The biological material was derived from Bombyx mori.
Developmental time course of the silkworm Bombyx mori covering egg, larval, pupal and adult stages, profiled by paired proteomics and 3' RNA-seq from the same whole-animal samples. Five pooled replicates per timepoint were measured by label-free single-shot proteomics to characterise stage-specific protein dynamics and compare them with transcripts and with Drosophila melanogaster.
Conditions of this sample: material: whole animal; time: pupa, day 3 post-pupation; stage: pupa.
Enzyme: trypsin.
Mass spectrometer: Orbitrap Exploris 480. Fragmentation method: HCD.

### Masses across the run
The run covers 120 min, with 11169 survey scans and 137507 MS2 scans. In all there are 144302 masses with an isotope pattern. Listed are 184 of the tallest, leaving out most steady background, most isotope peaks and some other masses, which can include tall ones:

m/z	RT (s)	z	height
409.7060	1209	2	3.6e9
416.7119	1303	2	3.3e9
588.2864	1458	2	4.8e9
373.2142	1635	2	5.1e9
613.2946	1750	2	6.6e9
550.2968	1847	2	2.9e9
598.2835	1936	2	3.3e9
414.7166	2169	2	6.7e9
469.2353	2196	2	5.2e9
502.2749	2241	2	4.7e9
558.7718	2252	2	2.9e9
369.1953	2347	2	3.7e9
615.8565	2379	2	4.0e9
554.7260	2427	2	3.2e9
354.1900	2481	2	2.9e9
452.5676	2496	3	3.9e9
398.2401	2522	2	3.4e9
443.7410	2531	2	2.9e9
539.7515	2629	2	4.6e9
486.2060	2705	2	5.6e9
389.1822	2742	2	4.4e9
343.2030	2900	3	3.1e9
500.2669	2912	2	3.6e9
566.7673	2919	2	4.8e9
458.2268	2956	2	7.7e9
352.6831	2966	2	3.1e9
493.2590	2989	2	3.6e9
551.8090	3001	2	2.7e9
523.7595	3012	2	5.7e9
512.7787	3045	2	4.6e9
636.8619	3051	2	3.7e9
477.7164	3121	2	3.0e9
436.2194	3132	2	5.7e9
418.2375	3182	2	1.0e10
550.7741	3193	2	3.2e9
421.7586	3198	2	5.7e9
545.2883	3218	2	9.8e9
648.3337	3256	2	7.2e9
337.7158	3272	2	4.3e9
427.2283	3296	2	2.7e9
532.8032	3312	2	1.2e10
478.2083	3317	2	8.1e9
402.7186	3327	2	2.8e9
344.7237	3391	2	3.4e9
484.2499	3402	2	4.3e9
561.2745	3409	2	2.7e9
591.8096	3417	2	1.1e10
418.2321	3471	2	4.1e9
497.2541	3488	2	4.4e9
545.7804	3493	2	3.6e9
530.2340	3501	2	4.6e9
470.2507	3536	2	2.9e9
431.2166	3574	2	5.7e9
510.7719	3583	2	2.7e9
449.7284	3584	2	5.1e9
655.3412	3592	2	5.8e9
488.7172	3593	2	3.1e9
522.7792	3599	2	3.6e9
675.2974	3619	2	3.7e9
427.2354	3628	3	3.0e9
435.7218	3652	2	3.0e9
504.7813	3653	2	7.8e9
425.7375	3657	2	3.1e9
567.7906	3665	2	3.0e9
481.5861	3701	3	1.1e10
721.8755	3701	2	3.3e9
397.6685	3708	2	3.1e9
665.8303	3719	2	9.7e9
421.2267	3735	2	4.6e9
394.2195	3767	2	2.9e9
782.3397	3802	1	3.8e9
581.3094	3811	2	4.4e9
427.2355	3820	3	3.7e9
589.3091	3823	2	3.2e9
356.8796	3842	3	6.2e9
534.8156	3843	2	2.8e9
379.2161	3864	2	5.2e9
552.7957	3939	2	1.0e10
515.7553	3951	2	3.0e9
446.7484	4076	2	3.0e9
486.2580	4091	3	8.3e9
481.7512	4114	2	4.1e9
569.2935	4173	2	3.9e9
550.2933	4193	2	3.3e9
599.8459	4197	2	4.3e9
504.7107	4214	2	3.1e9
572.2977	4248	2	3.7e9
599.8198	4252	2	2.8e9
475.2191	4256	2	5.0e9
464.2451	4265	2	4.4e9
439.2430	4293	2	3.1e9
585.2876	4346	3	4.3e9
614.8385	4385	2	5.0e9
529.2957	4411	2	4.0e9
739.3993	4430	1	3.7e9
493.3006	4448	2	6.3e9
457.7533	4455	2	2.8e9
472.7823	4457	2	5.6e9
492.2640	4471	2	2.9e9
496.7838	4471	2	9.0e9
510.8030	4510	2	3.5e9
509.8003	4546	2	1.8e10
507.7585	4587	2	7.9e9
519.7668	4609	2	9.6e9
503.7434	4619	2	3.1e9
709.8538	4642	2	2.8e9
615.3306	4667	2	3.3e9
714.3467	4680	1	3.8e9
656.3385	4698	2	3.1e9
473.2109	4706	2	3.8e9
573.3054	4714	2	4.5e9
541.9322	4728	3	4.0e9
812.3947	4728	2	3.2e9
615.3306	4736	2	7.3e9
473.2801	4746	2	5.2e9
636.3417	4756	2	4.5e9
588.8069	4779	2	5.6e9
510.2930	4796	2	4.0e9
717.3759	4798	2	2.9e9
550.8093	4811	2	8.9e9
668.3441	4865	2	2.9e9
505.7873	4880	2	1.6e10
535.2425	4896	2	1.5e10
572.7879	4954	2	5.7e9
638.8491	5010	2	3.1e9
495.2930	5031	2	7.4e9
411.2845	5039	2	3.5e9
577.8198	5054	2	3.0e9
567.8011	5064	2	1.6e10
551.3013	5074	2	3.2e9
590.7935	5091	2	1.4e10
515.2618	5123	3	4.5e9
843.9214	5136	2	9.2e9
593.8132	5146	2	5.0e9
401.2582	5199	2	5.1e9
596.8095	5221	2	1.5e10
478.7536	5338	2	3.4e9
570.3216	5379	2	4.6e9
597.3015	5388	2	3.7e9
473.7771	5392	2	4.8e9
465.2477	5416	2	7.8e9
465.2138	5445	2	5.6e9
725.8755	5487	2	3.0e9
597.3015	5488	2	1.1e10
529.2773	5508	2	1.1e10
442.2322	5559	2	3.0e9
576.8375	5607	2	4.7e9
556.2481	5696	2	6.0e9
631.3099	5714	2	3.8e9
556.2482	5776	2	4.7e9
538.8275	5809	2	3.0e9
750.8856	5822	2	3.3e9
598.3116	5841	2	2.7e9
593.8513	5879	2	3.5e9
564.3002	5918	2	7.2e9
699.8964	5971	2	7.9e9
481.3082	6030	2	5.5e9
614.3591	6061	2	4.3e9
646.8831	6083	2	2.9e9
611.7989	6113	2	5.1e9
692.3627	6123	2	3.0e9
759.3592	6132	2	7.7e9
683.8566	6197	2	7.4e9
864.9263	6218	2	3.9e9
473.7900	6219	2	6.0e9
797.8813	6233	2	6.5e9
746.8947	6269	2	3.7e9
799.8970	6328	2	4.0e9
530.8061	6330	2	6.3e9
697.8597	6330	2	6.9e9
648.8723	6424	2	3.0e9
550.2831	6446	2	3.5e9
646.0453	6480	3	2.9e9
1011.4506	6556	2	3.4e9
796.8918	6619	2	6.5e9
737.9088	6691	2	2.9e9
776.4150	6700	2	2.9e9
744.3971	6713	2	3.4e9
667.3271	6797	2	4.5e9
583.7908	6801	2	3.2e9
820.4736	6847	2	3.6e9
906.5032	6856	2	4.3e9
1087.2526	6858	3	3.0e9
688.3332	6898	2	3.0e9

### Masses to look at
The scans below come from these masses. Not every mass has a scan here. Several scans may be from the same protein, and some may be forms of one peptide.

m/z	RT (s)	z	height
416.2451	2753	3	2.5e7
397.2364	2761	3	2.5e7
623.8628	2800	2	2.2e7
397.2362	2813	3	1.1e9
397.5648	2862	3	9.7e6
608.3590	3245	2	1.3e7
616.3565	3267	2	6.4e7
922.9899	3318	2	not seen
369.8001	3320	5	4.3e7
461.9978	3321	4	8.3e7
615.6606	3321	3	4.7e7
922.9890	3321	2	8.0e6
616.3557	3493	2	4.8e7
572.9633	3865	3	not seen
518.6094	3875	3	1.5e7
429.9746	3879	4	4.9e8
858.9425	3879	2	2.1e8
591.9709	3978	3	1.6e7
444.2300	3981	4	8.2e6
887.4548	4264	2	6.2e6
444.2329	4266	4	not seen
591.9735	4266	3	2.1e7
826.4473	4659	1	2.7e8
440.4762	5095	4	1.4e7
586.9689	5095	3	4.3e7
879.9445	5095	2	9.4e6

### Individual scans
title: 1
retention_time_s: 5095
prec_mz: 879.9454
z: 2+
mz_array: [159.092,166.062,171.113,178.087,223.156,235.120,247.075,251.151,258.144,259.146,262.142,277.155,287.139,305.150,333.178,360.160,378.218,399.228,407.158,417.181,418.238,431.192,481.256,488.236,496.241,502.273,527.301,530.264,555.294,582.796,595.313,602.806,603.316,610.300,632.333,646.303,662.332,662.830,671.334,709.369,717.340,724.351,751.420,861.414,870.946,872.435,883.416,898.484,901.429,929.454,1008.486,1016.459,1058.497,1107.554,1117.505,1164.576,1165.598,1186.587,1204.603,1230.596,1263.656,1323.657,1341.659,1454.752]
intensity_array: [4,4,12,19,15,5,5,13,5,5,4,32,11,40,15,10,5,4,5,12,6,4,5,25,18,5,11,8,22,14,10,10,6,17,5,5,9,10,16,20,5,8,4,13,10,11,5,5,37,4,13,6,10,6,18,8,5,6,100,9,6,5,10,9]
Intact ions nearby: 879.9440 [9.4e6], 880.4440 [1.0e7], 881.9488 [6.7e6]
Sequence: [Acetyl]-YVLHPVFHEVYGEK - likely, 80%
From: Transferrin (692564, O97158), if the peptide is right
Identified fragments: 178.087 a1, 223.156 LH-CO internal, 235.120 HP internal, 251.151 LH internal, 258.144 y2-H2O, 277.155 a2, 287.139 b2-H2O, 305.150 b2, 333.178 y3, 418.238 b3, 481.256 HPVF internal, 496.241 y4, 527.301 a4, 555.294 b4, 582.796 b9++, 595.313 y5, 602.806 y10++, 610.300 PVFHE internal, 632.333 b10++, 662.332 y11-H2O++, 662.830 y11-NH3++, 671.334 y11++, 709.369 PVFHEV internal, 724.351 y6, 751.420 b6, 861.414 y7, 870.946 prec-H2O++, 898.484 b7, 1008.486 y8, 1107.554 y9, 1164.576 b9, 1186.587 y10-H2O, 1204.603 y10, 1263.656 b10, 1323.657 y11-H2O, 1341.659 y11, 1454.752 y12

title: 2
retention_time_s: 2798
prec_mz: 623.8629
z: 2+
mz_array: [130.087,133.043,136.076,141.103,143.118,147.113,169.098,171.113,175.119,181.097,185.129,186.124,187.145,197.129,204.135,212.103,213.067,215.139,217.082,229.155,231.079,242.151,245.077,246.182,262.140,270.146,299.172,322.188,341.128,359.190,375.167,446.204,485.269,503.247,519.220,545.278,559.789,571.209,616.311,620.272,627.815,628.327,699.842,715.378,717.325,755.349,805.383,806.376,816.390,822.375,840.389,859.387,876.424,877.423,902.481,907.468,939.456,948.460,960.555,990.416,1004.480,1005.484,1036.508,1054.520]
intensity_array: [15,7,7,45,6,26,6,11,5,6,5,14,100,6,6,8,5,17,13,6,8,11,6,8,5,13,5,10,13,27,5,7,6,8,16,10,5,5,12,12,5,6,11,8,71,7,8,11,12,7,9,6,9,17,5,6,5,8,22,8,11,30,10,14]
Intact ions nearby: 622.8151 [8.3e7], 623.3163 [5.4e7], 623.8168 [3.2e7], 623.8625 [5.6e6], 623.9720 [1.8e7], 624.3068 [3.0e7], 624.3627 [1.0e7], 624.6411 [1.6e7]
Sequence: K[Carbamidomethyl]TPNYAVAVVK - unlikely, 30%; alternatively [Carbamidomethyl]-KTPNYAVAVVK - unlikely, 5%
These differ only in where the modification sits.
From: Transferrin (692564, O97158), if the peptide is right
Identified fragments (top candidate): 130.087 y1-NH3, 136.076 imm(Y), 147.113 y1, 229.155 y2-NH3, 246.182 y2, 270.146 b2-NH3, 902.481 b8, 960.555 y9

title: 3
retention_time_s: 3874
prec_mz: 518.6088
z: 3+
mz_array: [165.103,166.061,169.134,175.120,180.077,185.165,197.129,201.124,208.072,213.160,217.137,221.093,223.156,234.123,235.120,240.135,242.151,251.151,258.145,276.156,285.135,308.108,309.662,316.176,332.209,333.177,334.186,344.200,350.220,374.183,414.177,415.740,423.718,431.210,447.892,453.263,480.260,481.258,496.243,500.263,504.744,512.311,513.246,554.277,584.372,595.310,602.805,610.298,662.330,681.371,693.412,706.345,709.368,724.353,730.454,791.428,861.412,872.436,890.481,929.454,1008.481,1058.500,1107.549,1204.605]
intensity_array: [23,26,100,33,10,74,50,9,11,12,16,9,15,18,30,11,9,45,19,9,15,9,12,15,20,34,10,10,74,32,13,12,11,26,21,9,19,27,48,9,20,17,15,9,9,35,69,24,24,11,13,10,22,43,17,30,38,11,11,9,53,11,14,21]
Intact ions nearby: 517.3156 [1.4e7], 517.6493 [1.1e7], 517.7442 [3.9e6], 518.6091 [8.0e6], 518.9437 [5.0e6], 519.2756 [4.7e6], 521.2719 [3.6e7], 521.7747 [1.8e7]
Sequence: VLHPVFHEVYGEK - confident, 99%
From: Transferrin (692564, O97158)
Identified fragments: 169.134 PV-CO internal, 185.165 a2, 197.129 PV internal, 213.160 b2, 221.093 YG internal, 223.156 LH-CO internal, 235.120 HP internal, 251.151 LH internal, 258.145 y2-H2O, 276.156 y2, 285.135 FH internal, 332.209 b3-H2O, 333.177 y3, 334.186 HPV internal, 344.200 PVF internal, 350.220 b3, 414.177 FHE internal, 415.740 b7++, 431.210 y7++, 447.892 y11+++, 480.260 b8++, 481.258 HPVF internal, 496.243 y4, 504.744 y8++, 513.246 VFHE internal, 554.277 y9++, 595.310 y5, 602.805 y10++, 610.298 PVFHE internal, 662.330 y11-H2O++, 693.412 b6, 706.345 y6-H2O, 709.368 PVFHEV internal, 724.353 y6, 861.412 y7, 1008.481 y8, 1107.549 y9, 1204.605 y10

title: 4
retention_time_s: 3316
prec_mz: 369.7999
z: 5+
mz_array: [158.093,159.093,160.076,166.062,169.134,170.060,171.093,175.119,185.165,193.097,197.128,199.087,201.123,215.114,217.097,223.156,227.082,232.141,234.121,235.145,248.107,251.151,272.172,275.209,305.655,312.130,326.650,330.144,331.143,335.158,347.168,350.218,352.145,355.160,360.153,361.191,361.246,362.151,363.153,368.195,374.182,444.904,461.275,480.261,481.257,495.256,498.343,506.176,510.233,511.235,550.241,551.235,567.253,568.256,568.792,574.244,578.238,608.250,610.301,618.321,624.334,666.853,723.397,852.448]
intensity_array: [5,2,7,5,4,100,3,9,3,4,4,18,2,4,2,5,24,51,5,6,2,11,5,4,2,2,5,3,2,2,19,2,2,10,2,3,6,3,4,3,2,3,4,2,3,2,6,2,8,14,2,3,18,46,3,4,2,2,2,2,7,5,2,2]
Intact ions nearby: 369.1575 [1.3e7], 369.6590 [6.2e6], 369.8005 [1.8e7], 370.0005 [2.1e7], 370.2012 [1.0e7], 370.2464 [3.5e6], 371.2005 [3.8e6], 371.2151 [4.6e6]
Sequence: YVLHPVFHEVYGEKK - probable, 90%
From: Transferrin (692564, O97158)
Identified fragments: 235.145 a2, 275.209 y2, 444.904 y11+++, 461.275 y4, 495.256 y8++, 568.792 y9++, 618.321 y10++, 624.334 y5, 666.853 y11++, 723.397 y6, 852.448 y7

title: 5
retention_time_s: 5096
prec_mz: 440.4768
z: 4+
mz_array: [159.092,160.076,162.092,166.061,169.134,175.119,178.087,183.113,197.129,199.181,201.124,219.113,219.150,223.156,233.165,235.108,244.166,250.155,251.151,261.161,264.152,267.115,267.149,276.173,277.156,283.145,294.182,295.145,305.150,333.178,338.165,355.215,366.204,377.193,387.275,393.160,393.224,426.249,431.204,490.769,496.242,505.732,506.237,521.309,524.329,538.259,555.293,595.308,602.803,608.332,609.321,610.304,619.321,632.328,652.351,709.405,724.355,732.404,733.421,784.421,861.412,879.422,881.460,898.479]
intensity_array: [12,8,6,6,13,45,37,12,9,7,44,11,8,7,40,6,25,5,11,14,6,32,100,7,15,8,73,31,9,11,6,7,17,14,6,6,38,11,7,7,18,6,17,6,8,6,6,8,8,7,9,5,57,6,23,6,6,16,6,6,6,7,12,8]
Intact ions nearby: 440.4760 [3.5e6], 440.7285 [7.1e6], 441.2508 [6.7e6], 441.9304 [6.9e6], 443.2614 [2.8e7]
Relative to scan 3, the neutral mass is about 205.07 Da heavier. Recurring here: scan 3's y3, y4, y5, y6, y7, y7++ and y10++. Moved by the same mass: scan 3's b3 to 555.293 (b4 here), b6 to 898.479 (b7 here).
Sequence: [Acetyl]-YVLHPVFHEVYGEK - likely, 65%
From: Transferrin (692564, O97158), if the peptide is right
Identified fragments: 178.087 a1, 277.156 a2, 305.150 b2, 333.178 y3, 431.204 y7++, 496.242 y4, 538.259 b13+++, 555.293 b4, 595.308 y5, 602.803 y10++, 632.328 b10++, 652.351 b5, 724.355 y6, 861.412 y7, 898.479 b7

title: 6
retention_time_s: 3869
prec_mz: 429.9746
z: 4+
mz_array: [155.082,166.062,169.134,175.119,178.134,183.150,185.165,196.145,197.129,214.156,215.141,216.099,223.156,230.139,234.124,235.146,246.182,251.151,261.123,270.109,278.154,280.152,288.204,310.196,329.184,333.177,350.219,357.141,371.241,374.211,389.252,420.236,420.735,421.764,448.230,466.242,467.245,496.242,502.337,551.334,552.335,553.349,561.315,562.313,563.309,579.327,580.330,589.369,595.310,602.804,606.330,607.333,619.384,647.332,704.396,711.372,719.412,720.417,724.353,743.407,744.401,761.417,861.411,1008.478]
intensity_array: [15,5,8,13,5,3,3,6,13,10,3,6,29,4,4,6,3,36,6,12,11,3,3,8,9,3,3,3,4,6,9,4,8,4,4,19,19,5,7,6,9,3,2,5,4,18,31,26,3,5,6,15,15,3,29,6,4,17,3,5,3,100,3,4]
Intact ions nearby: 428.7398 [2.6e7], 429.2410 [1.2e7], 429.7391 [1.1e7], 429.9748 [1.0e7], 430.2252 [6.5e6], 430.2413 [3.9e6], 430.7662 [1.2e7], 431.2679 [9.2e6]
Relative to scan 4, this peptide measures about 128.09 Da lighter. Moved by the same mass, divided by the ion's charge: scan 4's y4 to 333.177 (y3 here), y5 to 496.242 (y4 here), y6 to 595.310 (y5 here), y7 to 724.353 (y6 here), y11++ to 602.804 (y10++ here).
Sequence: YVLHPVFHEVYGEK - probable, 90%
From: Transferrin (692564, O97158)
Identified fragments: 235.146 a2, 333.177 y3, 496.242 y4, 595.310 y5, 602.804 y10++, 724.353 y6, 861.411 y7, 1008.478 y8

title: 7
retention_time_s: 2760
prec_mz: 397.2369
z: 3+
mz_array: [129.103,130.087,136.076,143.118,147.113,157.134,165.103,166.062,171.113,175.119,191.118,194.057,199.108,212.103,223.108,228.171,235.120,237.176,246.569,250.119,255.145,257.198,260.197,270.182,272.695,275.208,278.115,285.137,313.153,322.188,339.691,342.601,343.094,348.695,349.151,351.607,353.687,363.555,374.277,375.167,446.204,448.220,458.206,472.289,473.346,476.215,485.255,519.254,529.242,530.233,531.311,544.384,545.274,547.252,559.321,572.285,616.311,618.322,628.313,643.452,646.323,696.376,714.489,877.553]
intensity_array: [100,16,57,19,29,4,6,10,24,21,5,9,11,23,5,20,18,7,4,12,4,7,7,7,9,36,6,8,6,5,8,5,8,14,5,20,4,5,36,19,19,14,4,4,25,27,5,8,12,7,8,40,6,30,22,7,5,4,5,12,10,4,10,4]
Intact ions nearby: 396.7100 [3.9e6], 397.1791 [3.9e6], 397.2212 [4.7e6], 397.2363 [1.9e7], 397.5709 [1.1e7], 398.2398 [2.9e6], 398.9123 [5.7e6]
Sequence: TPNYAVAVVKK - confident, 99%
From: Transferrin (692564, O97158)
Identified fragments: 129.103 y1-H2O, 130.087 y1-NH3, 136.076 imm(Y), 147.113 y1, 171.113 a2, 199.108 b2, 212.103 PN internal, 228.171 VK internal, 237.176 y4++, 250.119 NY-CO internal, 257.198 y2-H2O, 270.182 VAV internal, 272.695 y5++, 275.208 y2, 278.115 NY internal, 313.153 b3, 349.151 NYA internal, 363.555 y10+++, 374.277 y3, 375.167 PNY internal, 446.204 PNYA internal, 448.220 a4, 458.206 b4-H2O, 473.346 y4, 476.215 b4, 519.254 a5, 529.242 b5-H2O, 544.384 y5, 545.274 PNYAV internal, 547.252 b5, 616.311 PNYAVA internal, 628.313 b6-H2O, 643.452 y6, 646.323 b6, 714.489 y7, 877.553 y8

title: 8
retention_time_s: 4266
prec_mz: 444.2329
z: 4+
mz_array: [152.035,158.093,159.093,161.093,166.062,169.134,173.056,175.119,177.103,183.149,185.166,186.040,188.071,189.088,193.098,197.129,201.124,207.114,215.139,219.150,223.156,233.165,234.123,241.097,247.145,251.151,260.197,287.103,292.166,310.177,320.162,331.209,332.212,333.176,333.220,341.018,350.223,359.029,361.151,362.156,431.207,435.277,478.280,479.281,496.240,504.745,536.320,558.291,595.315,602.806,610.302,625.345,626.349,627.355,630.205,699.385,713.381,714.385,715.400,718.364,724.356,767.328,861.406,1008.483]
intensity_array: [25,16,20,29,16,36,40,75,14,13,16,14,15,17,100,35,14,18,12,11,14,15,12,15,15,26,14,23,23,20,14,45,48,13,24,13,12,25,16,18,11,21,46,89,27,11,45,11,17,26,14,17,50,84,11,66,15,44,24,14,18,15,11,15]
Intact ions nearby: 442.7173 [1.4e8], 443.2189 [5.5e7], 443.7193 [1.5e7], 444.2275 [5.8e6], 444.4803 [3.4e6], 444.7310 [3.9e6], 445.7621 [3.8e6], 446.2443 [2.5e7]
Sequence: [Carbamidomethyl]-YVLHPVFHEVYGEK - unlikely, 25%; alternatively YVLH[Carbamidomethyl]PVFHEVYGEK - unlikely, 10%
These differ only in where the modification sits.
From: Transferrin (692564, O97158), if the peptide is right
Identified fragments (top candidate): 193.098 a1, 292.166 a2, 320.162 b2, 333.176 y3, 431.207 y7++, 496.240 y4, 504.745 y8++, 595.315 y5, 602.806 y10++, 724.356 y6, 861.406 y7, 1008.483 y8

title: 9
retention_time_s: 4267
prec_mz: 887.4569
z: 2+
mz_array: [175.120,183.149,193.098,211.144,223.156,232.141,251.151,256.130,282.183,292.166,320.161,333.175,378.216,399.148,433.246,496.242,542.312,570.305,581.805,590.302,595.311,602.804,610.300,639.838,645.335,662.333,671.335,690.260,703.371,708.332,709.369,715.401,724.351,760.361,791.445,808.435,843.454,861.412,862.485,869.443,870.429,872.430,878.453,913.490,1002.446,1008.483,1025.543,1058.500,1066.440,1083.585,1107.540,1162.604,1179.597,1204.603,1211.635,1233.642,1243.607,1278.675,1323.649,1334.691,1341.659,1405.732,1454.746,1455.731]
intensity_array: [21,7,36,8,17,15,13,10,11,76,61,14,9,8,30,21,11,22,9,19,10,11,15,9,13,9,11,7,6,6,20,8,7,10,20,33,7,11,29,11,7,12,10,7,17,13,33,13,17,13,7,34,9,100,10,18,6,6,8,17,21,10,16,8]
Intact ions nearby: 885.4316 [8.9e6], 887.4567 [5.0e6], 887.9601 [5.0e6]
Relative to scan 6, the neutral mass is about 57.03 Da heavier. Recurring here: scan 6's y3, y4, y5, y6, y7, y8 and y10++.
Sequence: [Carbamidomethyl]-YVLHPVFHEVYGEK - likely, 65%
From: Transferrin (692564, O97158), if the peptide is right
Identified fragments: 193.098 a1, 223.156 LH-CO internal, 251.151 LH internal, 292.166 a2, 320.161 b2, 333.175 y3, 433.246 b3, 496.242 y4, 542.312 a4, 570.305 b4, 590.302 b9++, 595.311 y5, 602.804 y10++, 610.300 PVFHE internal, 639.838 b10++, 662.333 y11-H2O++, 671.335 y11++, 709.369 PVFHEV internal, 724.351 y6, 861.412 y7, 878.453 prec-H2O++, 913.490 b7, 1008.483 y8, 1107.540 y9, 1179.597 b9, 1204.603 y10, 1278.675 b10, 1323.649 y11-H2O, 1341.659 y11, 1454.746 y12

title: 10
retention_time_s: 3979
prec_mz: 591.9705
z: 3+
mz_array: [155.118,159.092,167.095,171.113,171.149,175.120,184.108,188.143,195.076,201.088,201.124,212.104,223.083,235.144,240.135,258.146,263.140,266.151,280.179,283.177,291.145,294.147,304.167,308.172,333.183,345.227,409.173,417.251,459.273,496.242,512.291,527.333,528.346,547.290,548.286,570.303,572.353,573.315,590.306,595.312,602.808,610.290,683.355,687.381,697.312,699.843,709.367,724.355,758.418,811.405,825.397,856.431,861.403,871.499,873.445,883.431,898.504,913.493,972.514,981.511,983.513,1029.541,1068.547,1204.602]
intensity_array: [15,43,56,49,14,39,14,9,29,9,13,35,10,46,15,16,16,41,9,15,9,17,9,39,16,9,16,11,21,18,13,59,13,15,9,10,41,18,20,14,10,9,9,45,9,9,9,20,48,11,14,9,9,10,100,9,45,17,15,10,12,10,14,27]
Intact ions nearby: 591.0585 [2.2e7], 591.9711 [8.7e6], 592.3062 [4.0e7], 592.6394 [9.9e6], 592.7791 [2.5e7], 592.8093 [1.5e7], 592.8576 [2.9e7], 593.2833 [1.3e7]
Compared with scan 6, this peptide measures about 57.02 Da heavier. Recurring here: that scan's y3, y4, y5, y6, y7 and y10++.
Sequence: YVLH[Carbamidomethyl]PVFHEVYGEK - probable, 90%
From: Transferrin (692564, O97158)
Identified fragments: 167.095 y3++, 235.144 a2, 258.146 y2-H2O, 263.140 b2, 333.183 y3, 496.242 y4, 570.303 b4, 590.306 b9++, 595.312 y5, 602.808 y10++, 699.843 y11++, 709.367 PVFHEV internal, 724.355 y6, 861.403 y7, 913.493 b7, 1204.602 y10

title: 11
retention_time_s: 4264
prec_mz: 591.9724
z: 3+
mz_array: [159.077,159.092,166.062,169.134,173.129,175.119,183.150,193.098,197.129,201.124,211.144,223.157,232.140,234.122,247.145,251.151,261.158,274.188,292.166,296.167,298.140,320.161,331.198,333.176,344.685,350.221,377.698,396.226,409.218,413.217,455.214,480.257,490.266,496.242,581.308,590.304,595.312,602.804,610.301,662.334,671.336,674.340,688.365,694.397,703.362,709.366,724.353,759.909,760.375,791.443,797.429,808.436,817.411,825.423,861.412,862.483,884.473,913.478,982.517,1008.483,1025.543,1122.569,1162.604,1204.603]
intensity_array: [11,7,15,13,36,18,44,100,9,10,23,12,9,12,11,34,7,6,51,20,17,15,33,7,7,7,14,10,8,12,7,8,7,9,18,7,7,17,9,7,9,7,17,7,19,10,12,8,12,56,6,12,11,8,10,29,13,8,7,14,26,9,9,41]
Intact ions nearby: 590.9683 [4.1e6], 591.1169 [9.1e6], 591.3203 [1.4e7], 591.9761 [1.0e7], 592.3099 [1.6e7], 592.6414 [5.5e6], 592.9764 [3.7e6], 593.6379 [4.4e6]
Same precursor as scan 10, but 5 min later. A modification may sit on another residue here, which would move the fragments between the two sites. Shared peaks include scan 10's b9++, y3, y4, y5, y6, y7, y10 and y10++.
Sequence: [Carbamidomethyl]-YVLHPVFHEVYGEK - likely, 70%
From: Transferrin (692564, O97158), if the peptide is right
Identified fragments: 193.098 a1, 292.166 a2, 320.161 b2, 333.176 y3, 350.221 VLH internal, 496.242 y4, 590.304 b9++, 595.312 y5, 602.804 y10++, 610.301 PVFHE internal, 662.334 y11-H2O++, 671.336 y11++, 709.366 PVFHEV internal, 724.353 y6, 861.412 y7, 1008.483 y8, 1204.603 y10

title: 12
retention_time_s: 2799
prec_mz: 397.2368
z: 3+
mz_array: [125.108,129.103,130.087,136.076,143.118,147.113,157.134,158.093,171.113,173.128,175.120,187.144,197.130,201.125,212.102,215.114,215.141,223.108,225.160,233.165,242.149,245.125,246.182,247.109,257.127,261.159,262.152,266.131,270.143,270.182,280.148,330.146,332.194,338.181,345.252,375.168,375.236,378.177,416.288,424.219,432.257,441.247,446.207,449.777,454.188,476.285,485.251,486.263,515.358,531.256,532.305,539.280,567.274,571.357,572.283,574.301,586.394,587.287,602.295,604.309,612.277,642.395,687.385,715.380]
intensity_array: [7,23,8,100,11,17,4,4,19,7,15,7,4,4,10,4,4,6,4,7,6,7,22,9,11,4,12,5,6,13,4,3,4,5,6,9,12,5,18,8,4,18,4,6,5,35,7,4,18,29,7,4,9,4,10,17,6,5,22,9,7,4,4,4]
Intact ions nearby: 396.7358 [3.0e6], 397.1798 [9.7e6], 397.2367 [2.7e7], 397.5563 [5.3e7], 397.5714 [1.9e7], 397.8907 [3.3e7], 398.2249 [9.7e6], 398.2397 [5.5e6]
Sequence: KTPNYAVAVVK - confident, 99%
From: Transferrin (692564, O97158)
Identified fragments: 129.103 y1-H2O, 130.087 y1-NH3, 136.076 imm(Y), 147.113 y1, 173.128 y3++, 242.149 AVA internal, 246.182 y2, 270.182 VAV internal, 338.181 b6++, 345.252 y3, 375.168 PNY internal, 375.236 y7++, 416.288 y4, 424.219 b4-NH3, 432.257 y8++, 441.247 b4, 446.207 PNYA internal, 515.358 y5, 586.394 y6, 587.287 b5-NH3, 604.309 b5

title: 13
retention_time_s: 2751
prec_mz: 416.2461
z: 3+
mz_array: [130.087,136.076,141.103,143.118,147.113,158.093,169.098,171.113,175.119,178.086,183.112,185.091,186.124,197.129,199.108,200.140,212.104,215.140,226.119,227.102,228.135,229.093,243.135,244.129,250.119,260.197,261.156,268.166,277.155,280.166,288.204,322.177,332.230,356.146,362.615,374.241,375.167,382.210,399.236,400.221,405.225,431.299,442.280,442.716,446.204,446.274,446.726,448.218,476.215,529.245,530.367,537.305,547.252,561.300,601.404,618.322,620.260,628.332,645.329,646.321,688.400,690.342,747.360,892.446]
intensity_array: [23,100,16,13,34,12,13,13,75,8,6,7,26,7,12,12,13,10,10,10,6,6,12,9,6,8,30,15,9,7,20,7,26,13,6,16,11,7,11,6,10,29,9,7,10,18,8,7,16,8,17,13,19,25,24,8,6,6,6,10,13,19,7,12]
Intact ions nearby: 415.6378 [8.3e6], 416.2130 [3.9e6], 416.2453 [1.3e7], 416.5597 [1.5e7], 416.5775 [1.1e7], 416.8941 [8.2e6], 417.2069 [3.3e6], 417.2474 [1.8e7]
Against scan 7, the neutral mass is about 57.03 Da heavier. The peaks in common include that scan's b2, b4, b5, b6 and y1. Moved by the same mass: that scan's y2 to 332.230, y3 to 431.299, y4 to 530.367, y5 to 601.404.
Sequence: TPNYAVAVVK[Carbamidomethyl]K - probable, 90%
From: Transferrin (692564, O97158)
Identified fragments: 130.087 y1-NH3, 136.076 imm(Y), 147.113 y1, 171.113 a2, 199.108 b2, 332.230 y2, 375.167 PNY internal, 431.299 y3, 446.204 PNYA internal, 448.218 a4, 476.215 b4, 529.245 b5-H2O, 530.367 y4, 547.252 b5, 601.404 y5, 618.322 a6, 646.321 b6

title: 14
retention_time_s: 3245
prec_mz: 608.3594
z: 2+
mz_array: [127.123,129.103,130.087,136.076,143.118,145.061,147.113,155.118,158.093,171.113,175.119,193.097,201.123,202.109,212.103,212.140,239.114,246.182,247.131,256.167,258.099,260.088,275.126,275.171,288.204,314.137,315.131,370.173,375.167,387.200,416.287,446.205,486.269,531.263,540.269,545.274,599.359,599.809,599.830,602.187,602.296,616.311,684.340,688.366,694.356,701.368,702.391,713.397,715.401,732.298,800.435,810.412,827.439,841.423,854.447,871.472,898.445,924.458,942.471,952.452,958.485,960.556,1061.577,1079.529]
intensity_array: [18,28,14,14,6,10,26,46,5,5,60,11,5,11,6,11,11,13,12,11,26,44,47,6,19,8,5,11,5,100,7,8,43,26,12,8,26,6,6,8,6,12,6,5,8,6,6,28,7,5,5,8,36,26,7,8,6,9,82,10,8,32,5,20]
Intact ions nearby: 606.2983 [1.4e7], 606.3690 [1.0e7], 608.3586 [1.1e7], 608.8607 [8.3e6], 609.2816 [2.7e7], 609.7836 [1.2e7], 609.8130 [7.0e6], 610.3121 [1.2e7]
Compared with scan 12, this peptide measures about 26.02 Da heavier. Shared peaks include scan 12's y1, y2 and y4.
Sequence: [Delta:H(2)C(2)]-KTPNYAVAVVK - likely, 80%
From: Transferrin (692564, O97158), if the peptide is right
Identified fragments: 127.123 a1, 129.103 y1-H2O, 130.087 y1-NH3, 136.076 imm(Y), 147.113 y1, 155.118 b1, 246.182 y2, 256.167 b2, 375.167 PNY internal, 416.287 y4, 446.205 PNYA internal, 545.274 PNYAV internal, 599.359 prec-H2O++, 616.311 PNYAVA internal, 684.340 b6-NH3, 701.368 b6, 800.435 b7, 854.447 b8-NH3, 871.472 b8, 960.556 y9

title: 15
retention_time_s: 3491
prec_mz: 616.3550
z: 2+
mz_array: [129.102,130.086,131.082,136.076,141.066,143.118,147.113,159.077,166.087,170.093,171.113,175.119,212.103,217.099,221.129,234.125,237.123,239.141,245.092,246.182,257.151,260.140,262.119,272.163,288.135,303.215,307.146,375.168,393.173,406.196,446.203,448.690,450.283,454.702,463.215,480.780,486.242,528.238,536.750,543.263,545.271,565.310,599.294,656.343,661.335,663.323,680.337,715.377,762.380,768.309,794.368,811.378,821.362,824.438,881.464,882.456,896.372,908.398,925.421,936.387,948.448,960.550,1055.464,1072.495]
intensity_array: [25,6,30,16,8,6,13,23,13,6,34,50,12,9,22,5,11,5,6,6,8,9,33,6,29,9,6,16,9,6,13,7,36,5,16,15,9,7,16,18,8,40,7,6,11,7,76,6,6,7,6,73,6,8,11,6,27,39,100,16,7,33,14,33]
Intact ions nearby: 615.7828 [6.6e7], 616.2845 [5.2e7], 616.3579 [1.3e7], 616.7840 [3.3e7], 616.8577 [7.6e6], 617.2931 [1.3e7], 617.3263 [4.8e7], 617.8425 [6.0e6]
Sequence: not identified

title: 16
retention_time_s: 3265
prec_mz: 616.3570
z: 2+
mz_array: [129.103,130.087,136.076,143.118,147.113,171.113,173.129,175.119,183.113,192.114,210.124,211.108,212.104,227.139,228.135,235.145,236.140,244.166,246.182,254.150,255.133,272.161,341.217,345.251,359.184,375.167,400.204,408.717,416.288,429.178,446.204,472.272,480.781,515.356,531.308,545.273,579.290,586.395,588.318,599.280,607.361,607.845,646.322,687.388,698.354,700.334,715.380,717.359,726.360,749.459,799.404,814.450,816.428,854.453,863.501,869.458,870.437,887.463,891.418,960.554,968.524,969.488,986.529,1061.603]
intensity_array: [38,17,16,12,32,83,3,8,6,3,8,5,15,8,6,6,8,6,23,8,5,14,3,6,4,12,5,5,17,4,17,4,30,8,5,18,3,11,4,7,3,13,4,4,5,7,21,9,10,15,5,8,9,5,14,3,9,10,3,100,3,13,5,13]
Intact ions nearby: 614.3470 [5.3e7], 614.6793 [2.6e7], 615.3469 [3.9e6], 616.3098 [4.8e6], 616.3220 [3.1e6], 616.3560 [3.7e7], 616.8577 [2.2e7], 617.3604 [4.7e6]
Relative to scan 12, this peptide measures about 42.01 Da heavier. Shared peaks include scan 12's y1, y2, y3, y4, y5 and y6. Shifted by that mass, divided by the ion's charge: scan 12's b5 to 646.322, b6++ to 359.184.
Sequence: [Acetyl]-KTPNYAVAVVK - probable, 90%
From: Transferrin (692564, O97158)
Identified fragments: 129.103 y1-H2O, 130.087 y1-NH3, 136.076 imm(Y), 143.118 a1, 147.113 y1, 171.113 b1, 212.104 PN internal, 244.166 a2, 246.182 y2, 254.150 b2-H2O, 255.133 b2-NH3, 272.161 b2, 341.217 a3, 345.251 y3, 359.184 b6++, 375.167 PNY internal, 400.204 b7-NH3++, 408.717 b7++, 416.288 y4, 446.204 PNYA internal, 472.272 y9-NH3++, 480.781 y9++, 515.356 y5, 531.308 y10++, 545.273 PNYAV internal, 586.395 y6, 607.845 prec-NH3++, 646.322 b5, 700.334 b6-NH3, 717.359 b6, 749.459 y7, 799.404 b7-NH3, 816.428 b7, 863.501 y8, 869.458 b8-H2O, 870.437 b8-NH3, 887.463 b8, 960.554 y9, 968.524 b9-H2O, 986.529 b9, 1061.603 y10

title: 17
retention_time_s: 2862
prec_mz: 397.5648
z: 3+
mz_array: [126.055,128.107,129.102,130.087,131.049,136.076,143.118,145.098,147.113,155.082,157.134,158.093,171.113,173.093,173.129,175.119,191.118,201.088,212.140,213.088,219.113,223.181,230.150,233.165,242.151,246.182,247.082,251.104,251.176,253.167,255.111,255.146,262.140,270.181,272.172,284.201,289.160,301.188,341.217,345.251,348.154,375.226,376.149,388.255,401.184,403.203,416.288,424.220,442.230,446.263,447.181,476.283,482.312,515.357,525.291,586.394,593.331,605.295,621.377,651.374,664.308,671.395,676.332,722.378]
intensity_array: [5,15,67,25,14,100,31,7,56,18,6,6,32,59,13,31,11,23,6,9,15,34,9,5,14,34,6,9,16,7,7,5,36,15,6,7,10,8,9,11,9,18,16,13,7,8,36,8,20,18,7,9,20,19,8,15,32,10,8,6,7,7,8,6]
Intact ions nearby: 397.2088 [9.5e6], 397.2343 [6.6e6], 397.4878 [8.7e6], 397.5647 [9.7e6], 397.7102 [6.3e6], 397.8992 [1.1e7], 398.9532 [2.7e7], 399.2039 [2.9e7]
Compared with scan 12, the neutral mass is about 0.98 Da heavier. The peaks in common include that scan's y1, y2, y3, y3++, y4, y5 and y6. Shifted by that mass: scan 12's b4 to 442.230, b5 to 605.295.
Sequence: KTPN[Deamidated]YAVAVVK - confident, 98%
From: Transferrin (692564, O97158)
Identified fragments: 129.102 y1-H2O, 130.087 y1-NH3, 136.076 imm(Y), 147.113 y1, 173.129 y3++, 212.140 b2-H2O, 230.150 b2, 242.151 AVA internal, 246.182 y2, 270.181 VAV internal, 341.217 AVAV internal, 345.251 y3, 376.149 PN[Deamidated]Y internal, 416.288 y4, 424.220 b4-H2O, 442.230 b4, 515.357 y5, 586.394 y6, 605.295 b5, 676.332 b6

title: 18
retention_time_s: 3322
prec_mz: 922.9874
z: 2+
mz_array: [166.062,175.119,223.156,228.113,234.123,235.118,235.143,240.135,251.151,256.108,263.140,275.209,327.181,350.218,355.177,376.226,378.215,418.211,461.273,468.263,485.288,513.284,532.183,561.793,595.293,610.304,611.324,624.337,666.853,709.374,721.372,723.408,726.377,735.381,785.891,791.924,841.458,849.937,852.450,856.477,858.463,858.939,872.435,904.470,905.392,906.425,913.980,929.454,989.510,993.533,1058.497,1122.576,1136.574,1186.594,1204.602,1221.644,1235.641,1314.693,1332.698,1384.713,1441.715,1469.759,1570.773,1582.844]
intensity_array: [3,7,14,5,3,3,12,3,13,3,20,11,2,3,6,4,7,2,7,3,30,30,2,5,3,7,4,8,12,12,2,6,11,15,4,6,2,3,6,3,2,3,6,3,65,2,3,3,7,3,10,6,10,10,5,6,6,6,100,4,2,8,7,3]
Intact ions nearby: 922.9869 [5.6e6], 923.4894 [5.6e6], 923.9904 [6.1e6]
Same neutral mass as scan 4, in a different charge state and at about the same time. The peaks in common include scan 4's y2, y4, y5, y6, y7 and y11++.
Sequence: YVLHPVFHEVYGEKK - confident, 99%
From: Transferrin (692564, O97158)
Identified fragments: 223.156 LH-CO internal, 235.118 HP internal, 235.143 a2, 251.151 LH internal, 263.140 b2, 275.209 y2, 350.218 VLH internal, 376.226 b3, 418.211 y7-NH3++, 461.273 y4, 485.288 a4, 513.284 b4, 561.793 b9++, 610.304 PVFHE internal, 611.324 b10++, 624.337 y5, 666.853 y11++, 721.372 b12++, 723.408 y6, 726.377 y12-H2O++, 735.381 y12++, 785.891 b13++, 791.924 y13++, 841.458 y14++, 849.937 b14++, 852.450 y7, 856.477 b7, 913.980 prec-H2O++, 989.510 y8, 993.533 b8, 1122.576 b9, 1136.574 y9, 1221.644 b10, 1235.641 y10, 1314.693 y11-H2O, 1332.698 y11, 1384.713 b11, 1469.759 y12, 1570.773 b13, 1582.844 y13

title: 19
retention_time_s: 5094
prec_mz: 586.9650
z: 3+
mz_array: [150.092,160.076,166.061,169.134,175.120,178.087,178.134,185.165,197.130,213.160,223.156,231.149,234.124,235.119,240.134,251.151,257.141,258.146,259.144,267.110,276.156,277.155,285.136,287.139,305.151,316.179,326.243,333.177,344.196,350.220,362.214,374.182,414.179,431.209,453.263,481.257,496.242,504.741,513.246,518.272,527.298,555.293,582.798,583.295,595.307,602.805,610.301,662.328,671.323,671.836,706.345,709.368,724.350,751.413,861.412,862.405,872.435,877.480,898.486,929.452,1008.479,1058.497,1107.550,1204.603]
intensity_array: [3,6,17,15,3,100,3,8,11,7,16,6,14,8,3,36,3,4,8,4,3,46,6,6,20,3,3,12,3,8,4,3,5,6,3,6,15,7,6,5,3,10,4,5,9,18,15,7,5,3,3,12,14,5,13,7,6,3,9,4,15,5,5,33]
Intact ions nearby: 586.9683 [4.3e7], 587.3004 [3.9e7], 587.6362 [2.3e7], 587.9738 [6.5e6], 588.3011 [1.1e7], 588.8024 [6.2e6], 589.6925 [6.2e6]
Against scan 10, the neutral mass is about 15.02 Da lighter. Shared peaks include scan 10's y3, y4, y5, y6, y7, y10 and y10++. Shifted by that mass, divided by the ion's charge: scan 10's b4 to 555.293, b7 to 898.486, b9++ to 582.798.
Sequence: [Acetyl]-YVLHPVFHEVYGEK - likely, 80%
From: Transferrin (692564, O97158), if the peptide is right
Identified fragments: 169.134 PV-CO internal, 178.087 a1, 185.165 VL-CO internal, 197.130 PV internal, 213.160 VL internal, 223.156 LH-CO internal, 235.119 HP internal, 251.151 LH internal, 257.141 FH-CO internal, 258.146 y2-H2O, 267.110 HE internal, 276.156 y2, 277.155 a2, 285.136 FH internal, 287.139 b2-H2O, 305.151 b2, 333.177 y3, 344.196 PVF internal, 350.220 VLH internal, 414.179 FHE internal, 431.209 y7++, 481.257 HPVF internal, 496.242 y4, 504.741 y8++, 513.246 VFHE internal, 518.272 b8++, 527.298 a4, 555.293 b4, 582.798 b9++, 583.295 b9++ isotope, 595.307 y5, 602.805 y10++, 610.301 PVFHE internal, 662.328 y11-H2O++, 671.323 y11++, 706.345 y6-H2O, 709.368 PVFHEV internal, 724.350 y6, 751.413 b6, 861.412 y7, 898.486 b7, 1008.479 y8, 1107.550 y9, 1204.603 y10

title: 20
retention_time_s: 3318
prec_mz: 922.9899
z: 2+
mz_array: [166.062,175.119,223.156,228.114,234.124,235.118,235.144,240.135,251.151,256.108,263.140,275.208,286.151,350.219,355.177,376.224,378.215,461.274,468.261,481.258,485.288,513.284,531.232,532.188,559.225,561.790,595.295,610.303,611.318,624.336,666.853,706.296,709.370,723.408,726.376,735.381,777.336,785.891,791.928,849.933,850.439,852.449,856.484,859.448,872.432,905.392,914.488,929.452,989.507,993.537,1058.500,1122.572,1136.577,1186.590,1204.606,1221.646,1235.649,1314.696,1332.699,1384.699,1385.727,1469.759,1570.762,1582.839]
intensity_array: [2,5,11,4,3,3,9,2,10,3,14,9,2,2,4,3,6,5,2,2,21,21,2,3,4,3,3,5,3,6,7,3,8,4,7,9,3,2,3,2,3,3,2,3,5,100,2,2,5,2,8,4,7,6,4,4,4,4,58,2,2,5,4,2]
The same neutral mass as scan 4, at another charge and at about the same time. Recurring here: scan 4's y2, y4, y5, y6, y7 and y11++.
Sequence: YVLHPVFHEVYGEKK - confident, 99%
From: Transferrin (692564, O97158)
Identified fragments: 223.156 LH-CO internal, 235.118 HP internal, 235.144 a2, 251.151 LH internal, 263.140 b2, 275.208 y2, 350.219 VLH internal, 376.224 b3, 461.274 y4, 481.258 HPVF internal, 485.288 a4, 513.284 b4, 561.790 b9++, 610.303 PVFHE internal, 611.318 b10++, 624.336 y5, 666.853 y11++, 709.370 PVFHEV internal, 723.408 y6, 726.376 y12-H2O++, 735.381 y12++, 785.891 b13++, 791.928 y13++, 849.933 b14++, 850.439 b14++ isotope, 852.449 y7, 856.484 b7, 914.488 prec-NH3++, 989.507 y8, 993.537 b8, 1122.572 b9, 1136.577 y9, 1221.646 b10, 1235.649 y10, 1314.696 y11-H2O, 1332.699 y11, 1384.699 b11, 1469.759 y12, 1570.762 b13, 1582.839 y13

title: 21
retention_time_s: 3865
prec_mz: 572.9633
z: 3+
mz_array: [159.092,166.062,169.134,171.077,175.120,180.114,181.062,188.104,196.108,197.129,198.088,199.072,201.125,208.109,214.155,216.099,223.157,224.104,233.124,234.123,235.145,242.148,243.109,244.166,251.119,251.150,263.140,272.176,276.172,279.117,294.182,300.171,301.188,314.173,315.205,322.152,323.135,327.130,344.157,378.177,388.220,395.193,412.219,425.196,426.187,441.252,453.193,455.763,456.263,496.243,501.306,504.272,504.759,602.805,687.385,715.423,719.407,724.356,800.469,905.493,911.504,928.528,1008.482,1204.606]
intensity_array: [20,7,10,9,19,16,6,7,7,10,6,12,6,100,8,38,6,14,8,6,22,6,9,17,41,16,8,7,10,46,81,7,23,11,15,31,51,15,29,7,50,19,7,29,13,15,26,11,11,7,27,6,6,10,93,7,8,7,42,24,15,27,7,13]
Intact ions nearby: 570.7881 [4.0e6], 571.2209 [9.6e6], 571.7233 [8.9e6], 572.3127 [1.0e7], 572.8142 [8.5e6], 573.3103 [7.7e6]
The same neutral mass as scan 6, in a different charge state and at about the same time. The peaks in common include scan 6's y4, y6, y8 and y10++.
Sequence: YVLHPVFHEVYGEK - probable, 90%
From: Transferrin (692564, O97158)
Identified fragments: 235.145 a2, 263.140 b2, 496.243 y4, 602.805 y10++, 724.356 y6, 1008.482 y8, 1204.606 y10
Likely interfering peptide: TNQIWISGPK (2+), giving 216.099 b2, 244.166 y2, 301.188 y3, 344.157 b3, 388.220 y4, 501.306 y5, 687.385 y6, 800.469 y7, 928.528 y8

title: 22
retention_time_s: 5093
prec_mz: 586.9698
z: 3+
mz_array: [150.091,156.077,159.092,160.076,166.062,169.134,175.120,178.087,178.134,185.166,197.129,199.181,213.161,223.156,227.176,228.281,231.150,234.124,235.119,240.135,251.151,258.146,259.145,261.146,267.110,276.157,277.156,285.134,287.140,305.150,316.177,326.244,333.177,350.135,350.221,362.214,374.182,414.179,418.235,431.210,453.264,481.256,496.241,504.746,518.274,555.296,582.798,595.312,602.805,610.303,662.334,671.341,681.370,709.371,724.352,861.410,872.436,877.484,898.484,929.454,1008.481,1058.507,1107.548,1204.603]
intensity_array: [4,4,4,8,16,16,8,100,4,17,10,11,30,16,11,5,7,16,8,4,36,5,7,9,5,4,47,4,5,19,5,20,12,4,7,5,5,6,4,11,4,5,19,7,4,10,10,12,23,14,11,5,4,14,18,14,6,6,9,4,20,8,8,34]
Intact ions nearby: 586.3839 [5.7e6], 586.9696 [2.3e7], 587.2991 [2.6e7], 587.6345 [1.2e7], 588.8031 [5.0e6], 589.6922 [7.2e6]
Relative to scan 10, this peptide measures about 15.00 Da lighter. Recurring here: that scan's y3, y4, y5, y6, y7, y10 and y10++. Moved by the same mass, divided by the ion's charge: scan 10's b4 to 555.296, b7 to 898.484, b9++ to 582.798.
Sequence: [Acetyl]-YVLHPVFHEVYGEK - likely, 80%
From: Transferrin (692564, O97158), if the peptide is right
Identified fragments: 169.134 PV-CO internal, 178.087 a1, 185.166 VL-CO internal, 197.129 PV internal, 213.161 VL internal, 223.156 LH-CO internal, 235.119 HP internal, 251.151 LH internal, 258.146 y2-H2O, 267.110 HE internal, 276.157 y2, 277.156 a2, 285.134 FH internal, 287.140 b2-H2O, 305.150 b2, 333.177 y3, 350.135 YGE internal, 350.221 VLH internal, 414.179 FHE internal, 418.235 b3, 431.210 y7++, 481.256 HPVF internal, 496.241 y4, 504.746 y8++, 518.274 b8++, 555.296 b4, 582.798 b9++, 595.312 y5, 602.805 y10++, 610.303 PVFHE internal, 662.334 y11-H2O++, 671.341 y11++, 709.371 PVFHEV internal, 724.352 y6, 861.410 y7, 898.484 b7, 1008.481 y8, 1107.548 y9, 1204.603 y10

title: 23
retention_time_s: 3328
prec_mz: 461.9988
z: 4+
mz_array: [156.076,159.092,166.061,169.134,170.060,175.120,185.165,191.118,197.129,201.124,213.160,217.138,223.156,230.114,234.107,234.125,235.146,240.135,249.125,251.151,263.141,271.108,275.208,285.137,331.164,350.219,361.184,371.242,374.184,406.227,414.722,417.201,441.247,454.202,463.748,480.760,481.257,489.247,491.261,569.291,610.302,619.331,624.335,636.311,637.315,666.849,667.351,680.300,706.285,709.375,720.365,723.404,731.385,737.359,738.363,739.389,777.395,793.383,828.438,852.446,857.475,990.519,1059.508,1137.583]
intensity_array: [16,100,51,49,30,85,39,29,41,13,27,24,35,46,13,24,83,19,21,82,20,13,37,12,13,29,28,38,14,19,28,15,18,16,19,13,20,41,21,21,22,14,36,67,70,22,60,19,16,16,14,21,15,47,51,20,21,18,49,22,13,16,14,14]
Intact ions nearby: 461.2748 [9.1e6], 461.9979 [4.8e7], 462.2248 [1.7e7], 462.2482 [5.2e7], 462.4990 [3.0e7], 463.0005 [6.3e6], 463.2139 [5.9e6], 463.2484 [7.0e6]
The same neutral mass as scan 20, in a different charge state and at about the same time. The peaks in common include scan 20's b2, y2, y5, y6, y7 and y11++.
Sequence: YVLHPVFHEVYGEKK - probable, 90%
From: Transferrin (692564, O97158)
Identified fragments: 235.146 a2, 263.141 b2, 275.208 y2, 624.335 y5, 666.849 y11++, 723.404 y6, 852.446 y7

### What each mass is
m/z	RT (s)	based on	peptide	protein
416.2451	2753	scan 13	TPNYAVAVVK[Carbamidomethyl]K	Transferrin (O97158)
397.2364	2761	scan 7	TPNYAVAVVKK	Transferrin (O97158)
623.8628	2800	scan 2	K[Carbamidomethyl]TPNYAVAVVK (only a guess)	Transferrin (O97158), if the peptide is right
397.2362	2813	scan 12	KTPNYAVAVVK	Transferrin (O97158)
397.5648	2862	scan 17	KTPN[Deamidated]YAVAVVK	Transferrin (O97158)
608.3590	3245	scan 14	[Delta:H(2)C(2)]-KTPNYAVAVVK (uncertain)	Transferrin (O97158), if the peptide is right
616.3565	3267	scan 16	[Acetyl]-KTPNYAVAVVK	Transferrin (O97158)
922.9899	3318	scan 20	YVLHPVFHEVYGEKK	Transferrin (O97158)
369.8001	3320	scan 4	YVLHPVFHEVYGEKK	Transferrin (O97158)
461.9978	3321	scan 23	YVLHPVFHEVYGEKK	Transferrin (O97158)
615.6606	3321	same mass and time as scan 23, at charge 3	YVLHPVFHEVYGEKK	Transferrin (O97158)
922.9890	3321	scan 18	YVLHPVFHEVYGEKK	Transferrin (O97158)
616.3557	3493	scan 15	unlabelled	-
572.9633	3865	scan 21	YVLHPVFHEVYGEK	Transferrin (O97158)
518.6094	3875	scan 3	VLHPVFHEVYGEK	Transferrin (O97158)
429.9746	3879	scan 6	YVLHPVFHEVYGEK	Transferrin (O97158)
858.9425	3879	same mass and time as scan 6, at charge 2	YVLHPVFHEVYGEK	Transferrin (O97158)
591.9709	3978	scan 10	YVLH[Carbamidomethyl]PVFHEVYGEK	Transferrin (O97158)
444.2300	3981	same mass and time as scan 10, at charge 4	YVLH[Carbamidomethyl]PVFHEVYGEK	Transferrin (O97158)
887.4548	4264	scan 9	[Carbamidomethyl]-YVLHPVFHEVYGEK (uncertain)	Transferrin (O97158), if the peptide is right
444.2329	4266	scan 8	[Carbamidomethyl]-YVLHPVFHEVYGEK (only a guess)	Transferrin (O97158), if the peptide is right
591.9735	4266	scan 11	[Carbamidomethyl]-YVLHPVFHEVYGEK (uncertain)	Transferrin (O97158), if the peptide is right
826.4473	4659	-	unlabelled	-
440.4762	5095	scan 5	[Acetyl]-YVLHPVFHEVYGEK (uncertain)	Transferrin (O97158), if the peptide is right
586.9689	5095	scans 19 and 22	[Acetyl]-YVLHPVFHEVYGEK (uncertain)	Transferrin (O97158), if the peptide is right
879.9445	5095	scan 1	[Acetyl]-YVLHPVFHEVYGEK (uncertain)	Transferrin (O97158), if the peptide is right

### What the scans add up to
- Scans 3, 4, 6, 7, 10, 12, 13, 16, 17, 18, 20, 21 and 23: 5 peptides of Transferrin (692564, O97158). These scans cover residues 437-462 of its 681 residues. Scans 1, 2, 5, 8, 9, 11, 14, 19 and 22 may belong here too.